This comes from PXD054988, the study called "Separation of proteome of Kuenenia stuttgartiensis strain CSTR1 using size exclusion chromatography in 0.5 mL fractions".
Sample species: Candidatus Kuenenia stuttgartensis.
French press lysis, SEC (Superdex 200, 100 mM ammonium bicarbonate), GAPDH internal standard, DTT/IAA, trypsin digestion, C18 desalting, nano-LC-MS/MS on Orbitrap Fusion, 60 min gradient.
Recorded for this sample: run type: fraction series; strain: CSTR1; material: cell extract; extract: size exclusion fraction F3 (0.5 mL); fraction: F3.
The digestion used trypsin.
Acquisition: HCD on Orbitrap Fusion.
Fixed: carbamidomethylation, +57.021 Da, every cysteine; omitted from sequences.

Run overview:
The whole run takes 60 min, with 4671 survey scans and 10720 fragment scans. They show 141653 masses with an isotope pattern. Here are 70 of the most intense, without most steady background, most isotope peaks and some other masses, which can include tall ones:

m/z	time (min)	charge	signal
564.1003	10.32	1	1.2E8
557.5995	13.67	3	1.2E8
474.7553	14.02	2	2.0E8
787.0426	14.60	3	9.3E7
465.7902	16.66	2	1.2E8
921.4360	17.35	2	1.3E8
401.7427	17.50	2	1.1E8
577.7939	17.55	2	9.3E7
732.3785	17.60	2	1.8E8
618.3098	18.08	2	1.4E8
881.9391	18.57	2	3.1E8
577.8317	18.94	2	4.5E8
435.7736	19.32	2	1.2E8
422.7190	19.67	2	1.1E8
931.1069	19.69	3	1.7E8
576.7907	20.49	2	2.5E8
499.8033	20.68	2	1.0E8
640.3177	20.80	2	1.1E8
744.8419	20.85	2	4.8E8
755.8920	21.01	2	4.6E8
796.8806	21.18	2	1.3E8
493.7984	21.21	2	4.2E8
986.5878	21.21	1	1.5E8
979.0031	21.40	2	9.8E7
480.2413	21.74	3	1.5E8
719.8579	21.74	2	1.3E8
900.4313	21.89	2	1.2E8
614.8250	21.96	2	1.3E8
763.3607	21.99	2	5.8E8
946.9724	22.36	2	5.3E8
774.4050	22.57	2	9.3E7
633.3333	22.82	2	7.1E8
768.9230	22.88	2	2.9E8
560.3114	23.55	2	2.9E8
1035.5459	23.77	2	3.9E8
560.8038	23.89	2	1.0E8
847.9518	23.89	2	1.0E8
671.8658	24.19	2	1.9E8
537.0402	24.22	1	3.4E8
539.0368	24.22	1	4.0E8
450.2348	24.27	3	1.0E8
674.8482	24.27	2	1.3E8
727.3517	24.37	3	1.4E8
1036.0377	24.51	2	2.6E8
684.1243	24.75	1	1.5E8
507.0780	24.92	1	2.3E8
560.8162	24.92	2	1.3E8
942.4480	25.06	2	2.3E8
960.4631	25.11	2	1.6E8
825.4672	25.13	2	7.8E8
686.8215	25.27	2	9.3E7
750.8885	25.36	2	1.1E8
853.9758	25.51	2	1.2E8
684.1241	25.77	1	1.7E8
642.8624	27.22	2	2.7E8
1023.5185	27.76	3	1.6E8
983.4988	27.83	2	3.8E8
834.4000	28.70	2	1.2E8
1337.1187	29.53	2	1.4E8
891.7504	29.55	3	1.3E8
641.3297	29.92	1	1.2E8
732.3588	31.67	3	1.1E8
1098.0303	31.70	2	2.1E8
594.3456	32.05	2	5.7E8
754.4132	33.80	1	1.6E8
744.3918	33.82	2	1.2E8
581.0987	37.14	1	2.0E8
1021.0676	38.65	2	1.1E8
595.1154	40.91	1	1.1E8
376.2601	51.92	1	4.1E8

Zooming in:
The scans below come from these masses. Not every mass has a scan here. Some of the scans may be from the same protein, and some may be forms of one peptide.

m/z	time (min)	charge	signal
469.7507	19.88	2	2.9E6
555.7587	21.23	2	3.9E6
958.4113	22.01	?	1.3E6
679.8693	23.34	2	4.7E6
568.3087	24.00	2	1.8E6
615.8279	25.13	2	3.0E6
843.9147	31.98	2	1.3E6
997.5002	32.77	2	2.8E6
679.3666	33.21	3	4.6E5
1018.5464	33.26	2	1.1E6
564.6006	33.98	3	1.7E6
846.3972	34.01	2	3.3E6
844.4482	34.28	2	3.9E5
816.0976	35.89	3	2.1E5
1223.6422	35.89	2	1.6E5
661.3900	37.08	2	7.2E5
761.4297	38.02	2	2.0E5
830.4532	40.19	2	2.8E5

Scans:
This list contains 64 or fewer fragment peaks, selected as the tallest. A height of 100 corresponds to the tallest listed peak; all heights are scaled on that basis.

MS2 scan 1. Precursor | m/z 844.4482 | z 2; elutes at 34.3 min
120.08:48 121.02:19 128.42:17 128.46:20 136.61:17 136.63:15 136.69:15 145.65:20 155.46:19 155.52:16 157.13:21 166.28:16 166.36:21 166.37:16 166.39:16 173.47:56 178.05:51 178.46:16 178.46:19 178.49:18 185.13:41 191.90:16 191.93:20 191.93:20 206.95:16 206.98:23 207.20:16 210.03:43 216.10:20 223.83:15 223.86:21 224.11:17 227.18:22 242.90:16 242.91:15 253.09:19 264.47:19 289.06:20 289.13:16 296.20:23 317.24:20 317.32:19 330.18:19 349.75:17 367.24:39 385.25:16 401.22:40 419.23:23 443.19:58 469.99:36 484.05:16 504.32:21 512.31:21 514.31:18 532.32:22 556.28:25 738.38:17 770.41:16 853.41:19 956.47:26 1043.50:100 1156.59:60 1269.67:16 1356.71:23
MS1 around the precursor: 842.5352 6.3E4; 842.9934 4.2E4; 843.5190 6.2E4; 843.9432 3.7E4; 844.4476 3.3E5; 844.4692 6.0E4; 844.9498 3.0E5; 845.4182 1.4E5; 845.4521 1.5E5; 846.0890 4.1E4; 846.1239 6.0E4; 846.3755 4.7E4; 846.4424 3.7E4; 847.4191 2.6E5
Ions assigned:
y4 443.19
y5 +L 556.28
y7 +TL 770.41
y9 +AD 956.47
y10 +S 1043.50
y11 +I 1156.59
y12 +L 1269.67
y13 +S 1356.71
b2 +LA 185.13
b4 +FS 419.23
b5 +L 532.32
b4-18 401.22
b5-18 514.31
a2 157.13
a5 504.32
internal-LISA 385.25
F immonium 120.08
Best match: LAFSLISADTLLHDTA
Certainty: confident
From: Tetratricopeptide repeat protein (KsCSTR_05570, A0A2C9CEW8, Kuenenia stuttgartiensis)

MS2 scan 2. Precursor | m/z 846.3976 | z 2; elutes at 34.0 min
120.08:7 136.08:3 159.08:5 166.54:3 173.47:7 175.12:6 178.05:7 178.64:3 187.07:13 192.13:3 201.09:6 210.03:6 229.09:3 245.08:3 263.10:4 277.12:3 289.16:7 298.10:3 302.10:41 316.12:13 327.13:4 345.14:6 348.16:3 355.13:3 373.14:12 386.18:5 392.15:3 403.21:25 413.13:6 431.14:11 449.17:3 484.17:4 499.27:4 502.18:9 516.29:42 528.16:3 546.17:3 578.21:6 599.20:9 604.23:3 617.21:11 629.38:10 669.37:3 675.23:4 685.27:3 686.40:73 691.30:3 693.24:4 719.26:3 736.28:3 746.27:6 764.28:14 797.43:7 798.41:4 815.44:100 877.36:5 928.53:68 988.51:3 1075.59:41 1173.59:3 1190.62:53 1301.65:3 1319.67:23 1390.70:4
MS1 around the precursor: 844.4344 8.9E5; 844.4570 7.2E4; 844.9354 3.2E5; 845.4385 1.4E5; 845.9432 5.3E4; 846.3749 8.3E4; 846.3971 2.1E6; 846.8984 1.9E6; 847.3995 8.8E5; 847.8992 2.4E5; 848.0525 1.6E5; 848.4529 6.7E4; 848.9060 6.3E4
Ions assigned:
y1 +R 175.12
y2 +N 289.16
y3 +N 403.21
y4 +I 516.29
y5 +I 629.38
y6 +G 686.40
y7 +E 815.44
y8 +I 928.53
y9 +F 1075.59
y10 +D 1190.62
y11 +E 1319.67
y12 +A 1390.70
b2 +AD 187.07
b3 +D 302.10
b4 +A 373.14
b5 +E 502.18
b6 +D 617.21
b7 +F 764.28
b8 +I 877.36
y3-17 386.18
y4-17 499.27
y6-17 669.37
y7-18 797.43
y7-17 798.41
y10-17 1173.59
y11-18 1301.65
b4-18 355.13
b5-18 484.17
b6-18 599.20
b7-18 746.27
a2 159.08
a4 345.14
a7 736.28
internal-AE 201.09
internal-NN 229.09
internal-ED 245.08
internal-DF 263.10
internal-DAE-18 298.10
internal-DAE 316.12
internal-EDF 392.15
internal-DDAE 431.14
F immonium 120.08
Best match: ADDAEDFIEGIINNR
Certainty: confident
From: Tetratricopeptide repeat protein (KsCSTR_05570, A0A2C9CEW8, Kuenenia stuttgartiensis)

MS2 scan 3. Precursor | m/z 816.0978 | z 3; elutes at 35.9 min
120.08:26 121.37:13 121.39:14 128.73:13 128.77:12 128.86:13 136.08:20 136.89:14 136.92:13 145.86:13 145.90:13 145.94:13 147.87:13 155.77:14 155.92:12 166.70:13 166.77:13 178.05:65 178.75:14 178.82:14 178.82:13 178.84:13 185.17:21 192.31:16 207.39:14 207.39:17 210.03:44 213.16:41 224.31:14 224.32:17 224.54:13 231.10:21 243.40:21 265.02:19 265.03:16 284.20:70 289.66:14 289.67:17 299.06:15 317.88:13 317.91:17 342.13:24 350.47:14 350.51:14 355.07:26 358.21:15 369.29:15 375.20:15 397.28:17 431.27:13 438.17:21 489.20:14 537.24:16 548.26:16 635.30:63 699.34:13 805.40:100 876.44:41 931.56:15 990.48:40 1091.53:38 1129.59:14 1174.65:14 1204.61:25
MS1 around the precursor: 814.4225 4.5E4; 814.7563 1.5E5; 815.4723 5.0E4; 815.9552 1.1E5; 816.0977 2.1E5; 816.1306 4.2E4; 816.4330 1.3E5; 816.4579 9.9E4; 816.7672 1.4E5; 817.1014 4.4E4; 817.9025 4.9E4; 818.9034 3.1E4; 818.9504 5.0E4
Ions assigned:
y4 548.26
y5 +S 635.30
y7 +GI 805.40
y8 +A 876.44
y9 +N 990.48
y10 +T 1091.53
y11 +L 1204.61
b2 +LV 213.16
b3 +A 284.20
b4 +I 397.28
b10 1129.59
a2 185.17
a4 369.29
internal-PED 342.13
internal-IFP 358.21
internal-VAIF 431.27
internal-FPED 489.20
internal-PEDPFI 699.34
F immonium 120.08
Best match: LVAIFPEDPFILTNAGISCVNR
Certainty: confident
From: Tetratricopeptide repeat protein (KsCSTR_05570, A0A2C9CEW8, Kuenenia stuttgartiensis)

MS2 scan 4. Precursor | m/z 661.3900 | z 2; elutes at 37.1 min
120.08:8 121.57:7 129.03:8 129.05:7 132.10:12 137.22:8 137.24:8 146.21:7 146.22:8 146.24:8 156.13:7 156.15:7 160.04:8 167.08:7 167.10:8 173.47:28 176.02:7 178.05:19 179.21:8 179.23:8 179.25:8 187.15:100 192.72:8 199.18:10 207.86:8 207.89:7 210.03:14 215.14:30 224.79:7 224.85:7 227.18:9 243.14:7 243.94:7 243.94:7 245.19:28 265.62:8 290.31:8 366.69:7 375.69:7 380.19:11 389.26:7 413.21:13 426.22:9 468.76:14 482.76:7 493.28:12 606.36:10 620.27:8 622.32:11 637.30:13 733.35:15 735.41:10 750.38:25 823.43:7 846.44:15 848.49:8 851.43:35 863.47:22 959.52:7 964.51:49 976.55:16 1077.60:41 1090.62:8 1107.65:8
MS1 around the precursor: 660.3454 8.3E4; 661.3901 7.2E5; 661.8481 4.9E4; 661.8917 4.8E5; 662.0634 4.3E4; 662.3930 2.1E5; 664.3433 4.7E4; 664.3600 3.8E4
Ions assigned:
y1 +L 132.10
y2 +L 245.19
y9 1107.65
b2 +TL 215.14
b7 851.43
b7(2+) 426.22
b8 +I 964.51
b8(2+) 482.76
b9 +L 1077.60
y2-18 227.18
y9-17 1090.62
a2 187.15
a7 823.43
internal-LEH 380.19
internal-LEHI 493.28
Best match: TLQELEHILLL
Certainty: confident
From: Tetratricopeptide repeat protein (KsCSTR_05570, A0A2C9CEW8, Kuenenia stuttgartiensis)

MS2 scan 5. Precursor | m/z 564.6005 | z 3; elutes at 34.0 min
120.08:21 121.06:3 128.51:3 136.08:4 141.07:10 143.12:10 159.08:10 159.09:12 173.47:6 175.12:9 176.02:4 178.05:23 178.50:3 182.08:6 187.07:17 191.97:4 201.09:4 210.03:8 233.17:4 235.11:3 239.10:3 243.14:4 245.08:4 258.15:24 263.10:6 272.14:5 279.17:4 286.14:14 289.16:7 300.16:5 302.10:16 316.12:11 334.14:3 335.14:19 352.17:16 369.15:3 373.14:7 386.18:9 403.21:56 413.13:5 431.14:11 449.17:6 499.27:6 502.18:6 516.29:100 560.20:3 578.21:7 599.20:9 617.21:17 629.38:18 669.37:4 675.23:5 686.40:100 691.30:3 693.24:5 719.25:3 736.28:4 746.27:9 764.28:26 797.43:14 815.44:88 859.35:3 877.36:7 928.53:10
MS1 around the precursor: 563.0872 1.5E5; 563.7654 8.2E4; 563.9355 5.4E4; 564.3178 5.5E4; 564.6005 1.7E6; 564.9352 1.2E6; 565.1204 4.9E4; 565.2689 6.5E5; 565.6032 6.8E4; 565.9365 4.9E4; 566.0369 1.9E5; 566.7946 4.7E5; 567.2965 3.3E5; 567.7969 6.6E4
The same neutral mass as scan 2, at another charge and at about the same time. The peaks in common include scan 2's y1, y2, y3, y4, y5, y6, y7 and y8.
Ions assigned:
y1 +R 175.12
y2 +N 289.16
y3 +N 403.21
y4 +I 516.29
y5 +I 629.38
y6 +G 686.40
y7 +E 815.44
y8 +I 928.53
b2 +AD 187.07
b3 +D 302.10
b4 +A 373.14
b5 +E 502.18
b6 +D 617.21
b7 +F 764.28
b8 +I 877.36
y2-17 272.14
y3-17 386.18
y4-17 499.27
y6-17 669.37
y7-18 797.43
b6-18 599.20
b7-18 746.27
b8-18 859.35
a2 159.08
a7 736.28
internal-AE 201.09
internal-DF-28 235.11
internal-IE 243.14
internal-ED 245.08
internal-DF 263.10
internal-IEG 300.16
internal-DAE 316.12
internal-DDAE 431.14
F immonium 120.08
Best match: ADDAEDFIEGIINNR
Certainty: confident
From: Tetratricopeptide repeat protein (KsCSTR_05570, A0A2C9CEW8, Kuenenia stuttgartiensis)

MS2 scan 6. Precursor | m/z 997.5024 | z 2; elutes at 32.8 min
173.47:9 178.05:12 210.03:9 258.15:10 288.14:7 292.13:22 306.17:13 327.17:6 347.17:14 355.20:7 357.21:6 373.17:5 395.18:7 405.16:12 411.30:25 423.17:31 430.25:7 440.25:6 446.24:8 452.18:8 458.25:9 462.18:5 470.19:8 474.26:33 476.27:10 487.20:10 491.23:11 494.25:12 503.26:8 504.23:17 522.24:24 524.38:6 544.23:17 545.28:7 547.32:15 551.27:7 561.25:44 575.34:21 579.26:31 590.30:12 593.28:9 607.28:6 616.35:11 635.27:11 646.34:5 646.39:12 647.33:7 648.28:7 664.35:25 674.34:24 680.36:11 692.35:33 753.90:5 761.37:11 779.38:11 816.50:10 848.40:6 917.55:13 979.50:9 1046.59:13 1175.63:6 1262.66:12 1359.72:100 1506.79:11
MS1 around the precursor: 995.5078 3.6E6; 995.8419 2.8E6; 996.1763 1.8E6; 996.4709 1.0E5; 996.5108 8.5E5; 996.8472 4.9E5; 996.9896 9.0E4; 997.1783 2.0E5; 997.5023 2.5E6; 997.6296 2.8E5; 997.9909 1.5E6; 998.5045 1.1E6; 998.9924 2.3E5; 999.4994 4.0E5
Ions assigned:
y5 547.32
y6 +V 646.39
y8 +GI 816.50
y9 +T 917.55
y10 +E 1046.59
y11 +E 1175.63
y12 +S 1262.66
y13 +P 1359.72
y13(2+) 680.36
y14 +F 1506.79
y14(2+) 753.90
b4 373.17
b6 +DF 635.27
b5-18 470.19
a3 258.15
a6 607.28
internal-PSEET 544.23
Best match: N[+0.9840]GLSDFPSEETGIVGTLTR
Certainty: likely
Runners-up: NGLSDFPSEETGIVGTLTR selected as M+1 (unlikely)
From: Tetratricopeptide repeat protein (KsCSTR_05570, A0A2C9CEW8, Kuenenia stuttgartiensis)

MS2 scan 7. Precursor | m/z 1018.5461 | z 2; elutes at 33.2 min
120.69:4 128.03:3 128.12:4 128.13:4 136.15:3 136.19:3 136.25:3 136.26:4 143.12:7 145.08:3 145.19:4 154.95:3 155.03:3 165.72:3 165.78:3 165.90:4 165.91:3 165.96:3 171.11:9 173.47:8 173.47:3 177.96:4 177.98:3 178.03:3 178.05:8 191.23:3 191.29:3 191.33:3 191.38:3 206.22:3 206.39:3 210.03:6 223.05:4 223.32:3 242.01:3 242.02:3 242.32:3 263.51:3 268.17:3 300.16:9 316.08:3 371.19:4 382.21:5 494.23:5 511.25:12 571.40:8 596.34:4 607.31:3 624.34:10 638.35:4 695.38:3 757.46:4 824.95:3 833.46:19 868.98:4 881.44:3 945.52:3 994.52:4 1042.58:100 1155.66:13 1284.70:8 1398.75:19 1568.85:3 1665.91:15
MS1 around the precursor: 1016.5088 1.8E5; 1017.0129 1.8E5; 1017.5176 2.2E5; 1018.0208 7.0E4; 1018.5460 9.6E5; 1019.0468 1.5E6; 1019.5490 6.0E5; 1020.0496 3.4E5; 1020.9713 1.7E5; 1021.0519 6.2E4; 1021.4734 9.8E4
Ions assigned:
y5 571.40
y7 +AD 757.46
y9 +GM 945.52
y10 +P 1042.58
y11 +I 1155.66
y12 +E 1284.70
y13 +N 1398.75
y15 +GI 1568.85
y16 +P 1665.91
y16(2+) 833.46
y17(2+) +A 868.98
b2 +GI 171.11
b3 +E 300.16
b4 +A 371.19
b7 +PGI 638.35
b9 +NE 881.44
b10 +I 994.52
y16-17(2+) 824.95
a2 143.12
internal-PGI 268.17
internal-PGIN 382.21
internal-PGINE 511.25
internal-PGINEI 624.34
Best match: GIEAPGINEIPGMADAIVLR
Certainty: confident
From: Tetratricopeptide repeat protein (KsCSTR_05570, A0A2C9CEW8, Kuenenia stuttgartiensis)

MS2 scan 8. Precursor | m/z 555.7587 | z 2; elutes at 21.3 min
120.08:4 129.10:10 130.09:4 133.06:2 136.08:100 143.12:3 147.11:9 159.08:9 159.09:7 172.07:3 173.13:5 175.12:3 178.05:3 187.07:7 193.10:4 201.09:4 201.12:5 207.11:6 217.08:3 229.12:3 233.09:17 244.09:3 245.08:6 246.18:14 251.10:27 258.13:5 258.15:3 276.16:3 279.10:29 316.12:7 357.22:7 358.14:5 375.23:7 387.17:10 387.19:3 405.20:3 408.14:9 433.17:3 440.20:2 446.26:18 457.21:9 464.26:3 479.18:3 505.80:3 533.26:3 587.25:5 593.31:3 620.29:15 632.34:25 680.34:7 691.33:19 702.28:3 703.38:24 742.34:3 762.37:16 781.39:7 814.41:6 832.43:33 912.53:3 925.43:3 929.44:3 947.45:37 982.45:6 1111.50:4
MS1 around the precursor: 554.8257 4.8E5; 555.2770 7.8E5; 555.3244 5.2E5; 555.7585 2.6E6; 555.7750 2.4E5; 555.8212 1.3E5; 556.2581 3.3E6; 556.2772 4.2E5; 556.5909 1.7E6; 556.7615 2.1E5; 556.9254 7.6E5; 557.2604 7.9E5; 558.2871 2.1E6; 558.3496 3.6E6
Ions assigned:
y1 +K 147.11
y2 +V 246.18
y3 +E 375.23
y4 +A 446.26
y5 +W 632.34
y6 +A 703.38
y7 +E 832.43
y8 +D 947.45
b2 +YD 279.10
b3 +E 408.14
b4 +A 479.18
y1-18 129.10
y1-17 130.09
y3-18 357.22
y7-18 814.41
y8-18 929.44
a2 251.10
internal-EA 201.09
internal-EV-28 201.12
internal-DE-28 217.08
internal-EV 229.12
internal-DE 245.08
internal-AW 258.13
internal-DEA 316.12
internal-EAW 387.17
Y immonium 136.08
W immonium 159.09
Best match: YDEAWAEVK
Certainty: confident
From: Tetratricopeptide repeat protein (KsCSTR_05570, A0A2C9CEW8, Kuenenia stuttgartiensis)

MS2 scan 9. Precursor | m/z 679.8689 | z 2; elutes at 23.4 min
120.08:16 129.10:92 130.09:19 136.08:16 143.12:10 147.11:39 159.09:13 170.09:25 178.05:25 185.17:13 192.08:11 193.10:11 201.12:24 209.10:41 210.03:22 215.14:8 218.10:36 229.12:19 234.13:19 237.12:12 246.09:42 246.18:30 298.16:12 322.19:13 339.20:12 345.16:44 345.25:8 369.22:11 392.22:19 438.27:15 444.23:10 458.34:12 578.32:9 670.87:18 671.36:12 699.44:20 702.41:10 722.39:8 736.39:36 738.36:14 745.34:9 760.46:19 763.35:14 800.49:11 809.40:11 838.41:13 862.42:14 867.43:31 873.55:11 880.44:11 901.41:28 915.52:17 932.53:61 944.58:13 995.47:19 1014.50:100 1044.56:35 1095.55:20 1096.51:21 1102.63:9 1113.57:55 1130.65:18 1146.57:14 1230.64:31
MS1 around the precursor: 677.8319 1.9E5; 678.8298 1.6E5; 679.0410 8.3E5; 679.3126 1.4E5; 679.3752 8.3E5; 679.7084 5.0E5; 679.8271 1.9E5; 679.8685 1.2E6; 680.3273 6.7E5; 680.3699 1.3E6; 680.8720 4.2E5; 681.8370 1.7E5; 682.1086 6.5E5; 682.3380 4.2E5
Ions assigned:
y1 +K 147.11
y2 +V 246.18
y3 +V 345.25
y4 +I 458.34
y6 +ED 702.41
y8 +NV 915.52
y9 +E 1044.56
y10 +W 1230.64
b3 +KWE 444.23
b7 901.41
b8 +I 1014.50
b9 +V 1113.57
y1-18 129.10
y1-17 130.09
b2-17 298.16
b9-18 1095.55
parent-18(2+) 670.87
parent-17(2+) 671.36
W immonium 159.09
Best match: KWENVEDIVVK
Certainty: confident
From: Tetratricopeptide repeat protein (KsCSTR_05570, A0A2C9CEW8, Kuenenia stuttgartiensis)

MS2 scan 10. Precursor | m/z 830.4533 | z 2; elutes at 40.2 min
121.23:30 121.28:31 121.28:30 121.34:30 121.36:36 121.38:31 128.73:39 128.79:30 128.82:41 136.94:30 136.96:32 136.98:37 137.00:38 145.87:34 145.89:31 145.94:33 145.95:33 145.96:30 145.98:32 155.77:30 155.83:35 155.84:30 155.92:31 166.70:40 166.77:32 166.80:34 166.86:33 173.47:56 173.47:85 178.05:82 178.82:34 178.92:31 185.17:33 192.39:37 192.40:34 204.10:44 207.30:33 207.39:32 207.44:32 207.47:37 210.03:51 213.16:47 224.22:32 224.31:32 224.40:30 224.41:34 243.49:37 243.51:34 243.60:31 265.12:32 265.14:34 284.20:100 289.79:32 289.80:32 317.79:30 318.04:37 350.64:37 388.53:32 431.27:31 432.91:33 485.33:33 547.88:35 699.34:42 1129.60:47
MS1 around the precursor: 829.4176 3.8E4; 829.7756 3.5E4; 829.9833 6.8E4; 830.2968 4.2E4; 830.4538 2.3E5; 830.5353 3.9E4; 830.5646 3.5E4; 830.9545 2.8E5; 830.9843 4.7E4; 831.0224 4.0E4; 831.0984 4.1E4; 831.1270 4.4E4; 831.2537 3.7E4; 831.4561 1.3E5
Ions assigned:
y2 +NA 204.10
b2 +LV 213.16
b3 +A 284.20
b10 1129.60
a2 185.17
Best match: LVAIFPEDPFILTNA
Certainty: unlikely
From: Tetratricopeptide repeat protein (KsCSTR_05570, A0A2C9CEW8, Kuenenia stuttgartiensis), if the peptide is right

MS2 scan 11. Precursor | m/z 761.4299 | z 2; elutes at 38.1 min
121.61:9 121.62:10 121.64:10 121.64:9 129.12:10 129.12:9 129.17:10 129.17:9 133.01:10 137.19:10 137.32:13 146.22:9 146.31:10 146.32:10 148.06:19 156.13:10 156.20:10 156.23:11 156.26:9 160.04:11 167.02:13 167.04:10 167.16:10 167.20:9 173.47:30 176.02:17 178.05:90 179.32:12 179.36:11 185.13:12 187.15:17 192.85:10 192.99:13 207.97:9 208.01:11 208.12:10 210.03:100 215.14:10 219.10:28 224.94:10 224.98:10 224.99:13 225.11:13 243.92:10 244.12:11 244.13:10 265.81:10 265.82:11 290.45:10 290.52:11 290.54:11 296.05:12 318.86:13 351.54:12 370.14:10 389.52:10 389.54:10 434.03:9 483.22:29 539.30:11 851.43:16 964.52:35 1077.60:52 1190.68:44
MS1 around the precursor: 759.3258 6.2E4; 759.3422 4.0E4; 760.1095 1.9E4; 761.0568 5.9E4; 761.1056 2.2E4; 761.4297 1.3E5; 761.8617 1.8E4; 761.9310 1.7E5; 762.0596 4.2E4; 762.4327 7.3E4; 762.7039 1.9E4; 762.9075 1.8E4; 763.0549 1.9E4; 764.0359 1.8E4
Relative to scan 4, this peptide measures about 200.08 Da heavier. Shared peaks include scan 4's b2, b7, b8 and b9.
Ions assigned:
y1 +E 148.06
y2 +A 219.10
b2 +TL 215.14
b7 851.43
b8 +I 964.52
b9 +L 1077.60
b9(2+) 539.30
b10 +L 1190.68
a2 187.15
Best match: TLQELEHILLLAE
Certainty: confident
From: Tetratricopeptide repeat protein (KsCSTR_05570, A0A2C9CEW8, Kuenenia stuttgartiensis)

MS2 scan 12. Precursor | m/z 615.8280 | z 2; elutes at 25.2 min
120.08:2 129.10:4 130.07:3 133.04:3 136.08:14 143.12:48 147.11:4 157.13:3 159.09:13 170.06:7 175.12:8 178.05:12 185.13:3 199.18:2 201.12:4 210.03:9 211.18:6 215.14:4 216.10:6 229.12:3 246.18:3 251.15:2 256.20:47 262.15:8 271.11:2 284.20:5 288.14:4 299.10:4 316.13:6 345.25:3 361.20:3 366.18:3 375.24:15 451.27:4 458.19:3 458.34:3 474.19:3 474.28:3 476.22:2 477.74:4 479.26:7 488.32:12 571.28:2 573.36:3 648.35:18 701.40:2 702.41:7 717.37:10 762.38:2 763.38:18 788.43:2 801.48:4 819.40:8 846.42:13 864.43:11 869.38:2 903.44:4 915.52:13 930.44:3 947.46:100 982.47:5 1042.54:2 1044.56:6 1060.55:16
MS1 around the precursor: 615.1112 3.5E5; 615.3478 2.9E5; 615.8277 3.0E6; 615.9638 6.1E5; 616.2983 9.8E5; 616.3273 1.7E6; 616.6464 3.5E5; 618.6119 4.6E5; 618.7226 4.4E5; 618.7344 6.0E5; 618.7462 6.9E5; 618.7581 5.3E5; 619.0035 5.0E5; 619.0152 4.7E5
Against scan 9, this peptide measures about 128.08 Da lighter. Shared peaks include that scan's y1, y2, y3, y4, y6, y8 and y9.
Ions assigned:
y1 +K 147.11
y2 +V 246.18
y3 +V 345.25
y4 +I 458.34
y5 +D 573.36
y6 +E 702.41
y7 +V 801.48
y8 +N 915.52
y9 +E 1044.56
b2 +WE 316.13
y1-18 129.10
b7-17 869.38
a2 288.14
W immonium 159.09
Best match: WENVEDIVVK
Certainty: probable
From: Tetratricopeptide repeat protein (KsCSTR_05570, A0A2C9CEW8, Kuenenia stuttgartiensis)

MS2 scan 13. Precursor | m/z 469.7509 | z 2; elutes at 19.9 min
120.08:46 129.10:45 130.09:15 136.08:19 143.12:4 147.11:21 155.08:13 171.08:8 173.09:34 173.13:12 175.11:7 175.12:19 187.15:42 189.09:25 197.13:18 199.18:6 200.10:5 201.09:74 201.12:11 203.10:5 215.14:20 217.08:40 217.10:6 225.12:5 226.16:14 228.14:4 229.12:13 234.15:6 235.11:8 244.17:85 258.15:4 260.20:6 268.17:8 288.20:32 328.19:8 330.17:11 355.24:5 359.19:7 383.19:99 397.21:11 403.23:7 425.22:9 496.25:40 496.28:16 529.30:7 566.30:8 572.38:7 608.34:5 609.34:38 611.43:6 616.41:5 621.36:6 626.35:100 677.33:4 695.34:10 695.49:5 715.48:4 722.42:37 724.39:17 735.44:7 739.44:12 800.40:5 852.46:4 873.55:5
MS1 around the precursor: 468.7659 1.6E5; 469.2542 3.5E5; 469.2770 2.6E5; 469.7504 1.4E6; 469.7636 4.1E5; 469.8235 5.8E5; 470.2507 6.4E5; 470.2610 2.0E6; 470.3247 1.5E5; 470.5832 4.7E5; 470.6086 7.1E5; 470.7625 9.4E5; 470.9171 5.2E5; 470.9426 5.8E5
Ions assigned:
y1 +R 175.12
y3 +SY 425.22
y4 +A 496.25
y5 +L 609.34
y6 +L 722.42
b2 +SE 217.08
b3 +L 330.17
b5-18 496.28
a2 189.09
Y immonium 136.08
Best match: SELLASYR
Certainty: probable
From: Tetratricopeptide repeat protein (KsCSTR_05570, A0A2C9CEW8, Kuenenia stuttgartiensis)

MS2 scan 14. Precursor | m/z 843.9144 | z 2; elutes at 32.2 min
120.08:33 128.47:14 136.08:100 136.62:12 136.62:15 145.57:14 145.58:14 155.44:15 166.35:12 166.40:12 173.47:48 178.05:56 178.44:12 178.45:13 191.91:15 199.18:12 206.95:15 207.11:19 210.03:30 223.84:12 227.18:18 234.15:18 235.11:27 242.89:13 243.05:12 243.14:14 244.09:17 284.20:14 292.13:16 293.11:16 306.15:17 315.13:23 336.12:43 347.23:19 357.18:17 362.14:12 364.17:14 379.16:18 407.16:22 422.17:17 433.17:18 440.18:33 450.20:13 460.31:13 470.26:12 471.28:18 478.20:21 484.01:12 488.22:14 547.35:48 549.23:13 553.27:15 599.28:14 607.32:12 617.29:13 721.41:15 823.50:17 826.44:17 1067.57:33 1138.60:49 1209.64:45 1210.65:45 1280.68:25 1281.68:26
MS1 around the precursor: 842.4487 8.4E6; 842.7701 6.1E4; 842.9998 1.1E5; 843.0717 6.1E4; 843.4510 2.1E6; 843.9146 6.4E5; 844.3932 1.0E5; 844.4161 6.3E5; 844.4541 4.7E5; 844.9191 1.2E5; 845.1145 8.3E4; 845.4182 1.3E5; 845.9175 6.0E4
Ions assigned:
y2 +SK 234.15
y3 +L 347.23
y4 +L 460.31
y5 +S 547.35
y7 +YI 823.50
y9 +DE 1067.57
y10 +A 1138.60
y11 +A 1209.64
y12 +A 1280.68
b3 +GDY 336.12
b4 +A 407.16
b5 +A 478.20
b6 +A 549.23
a4 379.16
a5 450.20
internal-YAA 306.15
Y immonium 136.08
y11 isotope 1210.65
y12 isotope 1281.68
Best match: GDYAAAADEYISLLSK
Certainty: confident
From: Tetratricopeptide repeat protein (KsCSTR_05570, A0A2C9CEW8, Kuenenia stuttgartiensis)

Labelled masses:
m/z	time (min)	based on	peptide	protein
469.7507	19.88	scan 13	SELLASYR	Tetratricopeptide repeat protein (A0A2C9CEW8)
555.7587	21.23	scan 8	YDEAWAEVK	Tetratricopeptide repeat protein (A0A2C9CEW8)
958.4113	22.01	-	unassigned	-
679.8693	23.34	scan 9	KWENVEDIVVK	Tetratricopeptide repeat protein (A0A2C9CEW8)
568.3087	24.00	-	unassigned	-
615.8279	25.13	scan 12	WENVEDIVVK	Tetratricopeptide repeat protein (A0A2C9CEW8)
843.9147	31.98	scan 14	GDYAAAADEYISLLSK	Tetratricopeptide repeat protein (A0A2C9CEW8)
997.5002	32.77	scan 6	N[+0.9840]GLSDFPSEETGIVGTLTR (uncertain)	Tetratricopeptide repeat protein (A0A2C9CEW8)
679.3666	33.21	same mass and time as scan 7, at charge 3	GIEAPGINEIPGMADAIVLR	Tetratricopeptide repeat protein (A0A2C9CEW8)
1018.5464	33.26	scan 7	GIEAPGINEIPGMADAIVLR	Tetratricopeptide repeat protein (A0A2C9CEW8)
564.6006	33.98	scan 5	ADDAEDFIEGIINNR	Tetratricopeptide repeat protein (A0A2C9CEW8)
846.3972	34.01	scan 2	ADDAEDFIEGIINNR	Tetratricopeptide repeat protein (A0A2C9CEW8)
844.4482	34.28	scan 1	LAFSLISADTLLHDTA	Tetratricopeptide repeat protein (A0A2C9CEW8)
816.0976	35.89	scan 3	LVAIFPEDPFILTNAGISCVNR	Tetratricopeptide repeat protein (A0A2C9CEW8)
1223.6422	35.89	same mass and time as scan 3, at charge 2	LVAIFPEDPFILTNAGISCVNR	Tetratricopeptide repeat protein (A0A2C9CEW8)
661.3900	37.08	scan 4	TLQELEHILLL	Tetratricopeptide repeat protein (A0A2C9CEW8)
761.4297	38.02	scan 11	TLQELEHILLLAE	Tetratricopeptide repeat protein (A0A2C9CEW8)
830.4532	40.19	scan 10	LVAIFPEDPFILTNA (only a guess)	Tetratricopeptide repeat protein (A0A2C9CEW8), if the peptide is right

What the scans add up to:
- Scans 1, 2, 3, 4, 5, 6, 7, 8, 9, 11, 12, 13 and 14: 12 peptides of Tetratricopeptide repeat protein (KsCSTR_05570, A0A2C9CEW8, Kuenenia stuttgartiensis). These scans cover residues 47-54, 65-75, 97-132, 165-173, 204-219, 279-297, 308-322, 456-477 and 717-729 of its 799 residues. Scan 10 may belong here too.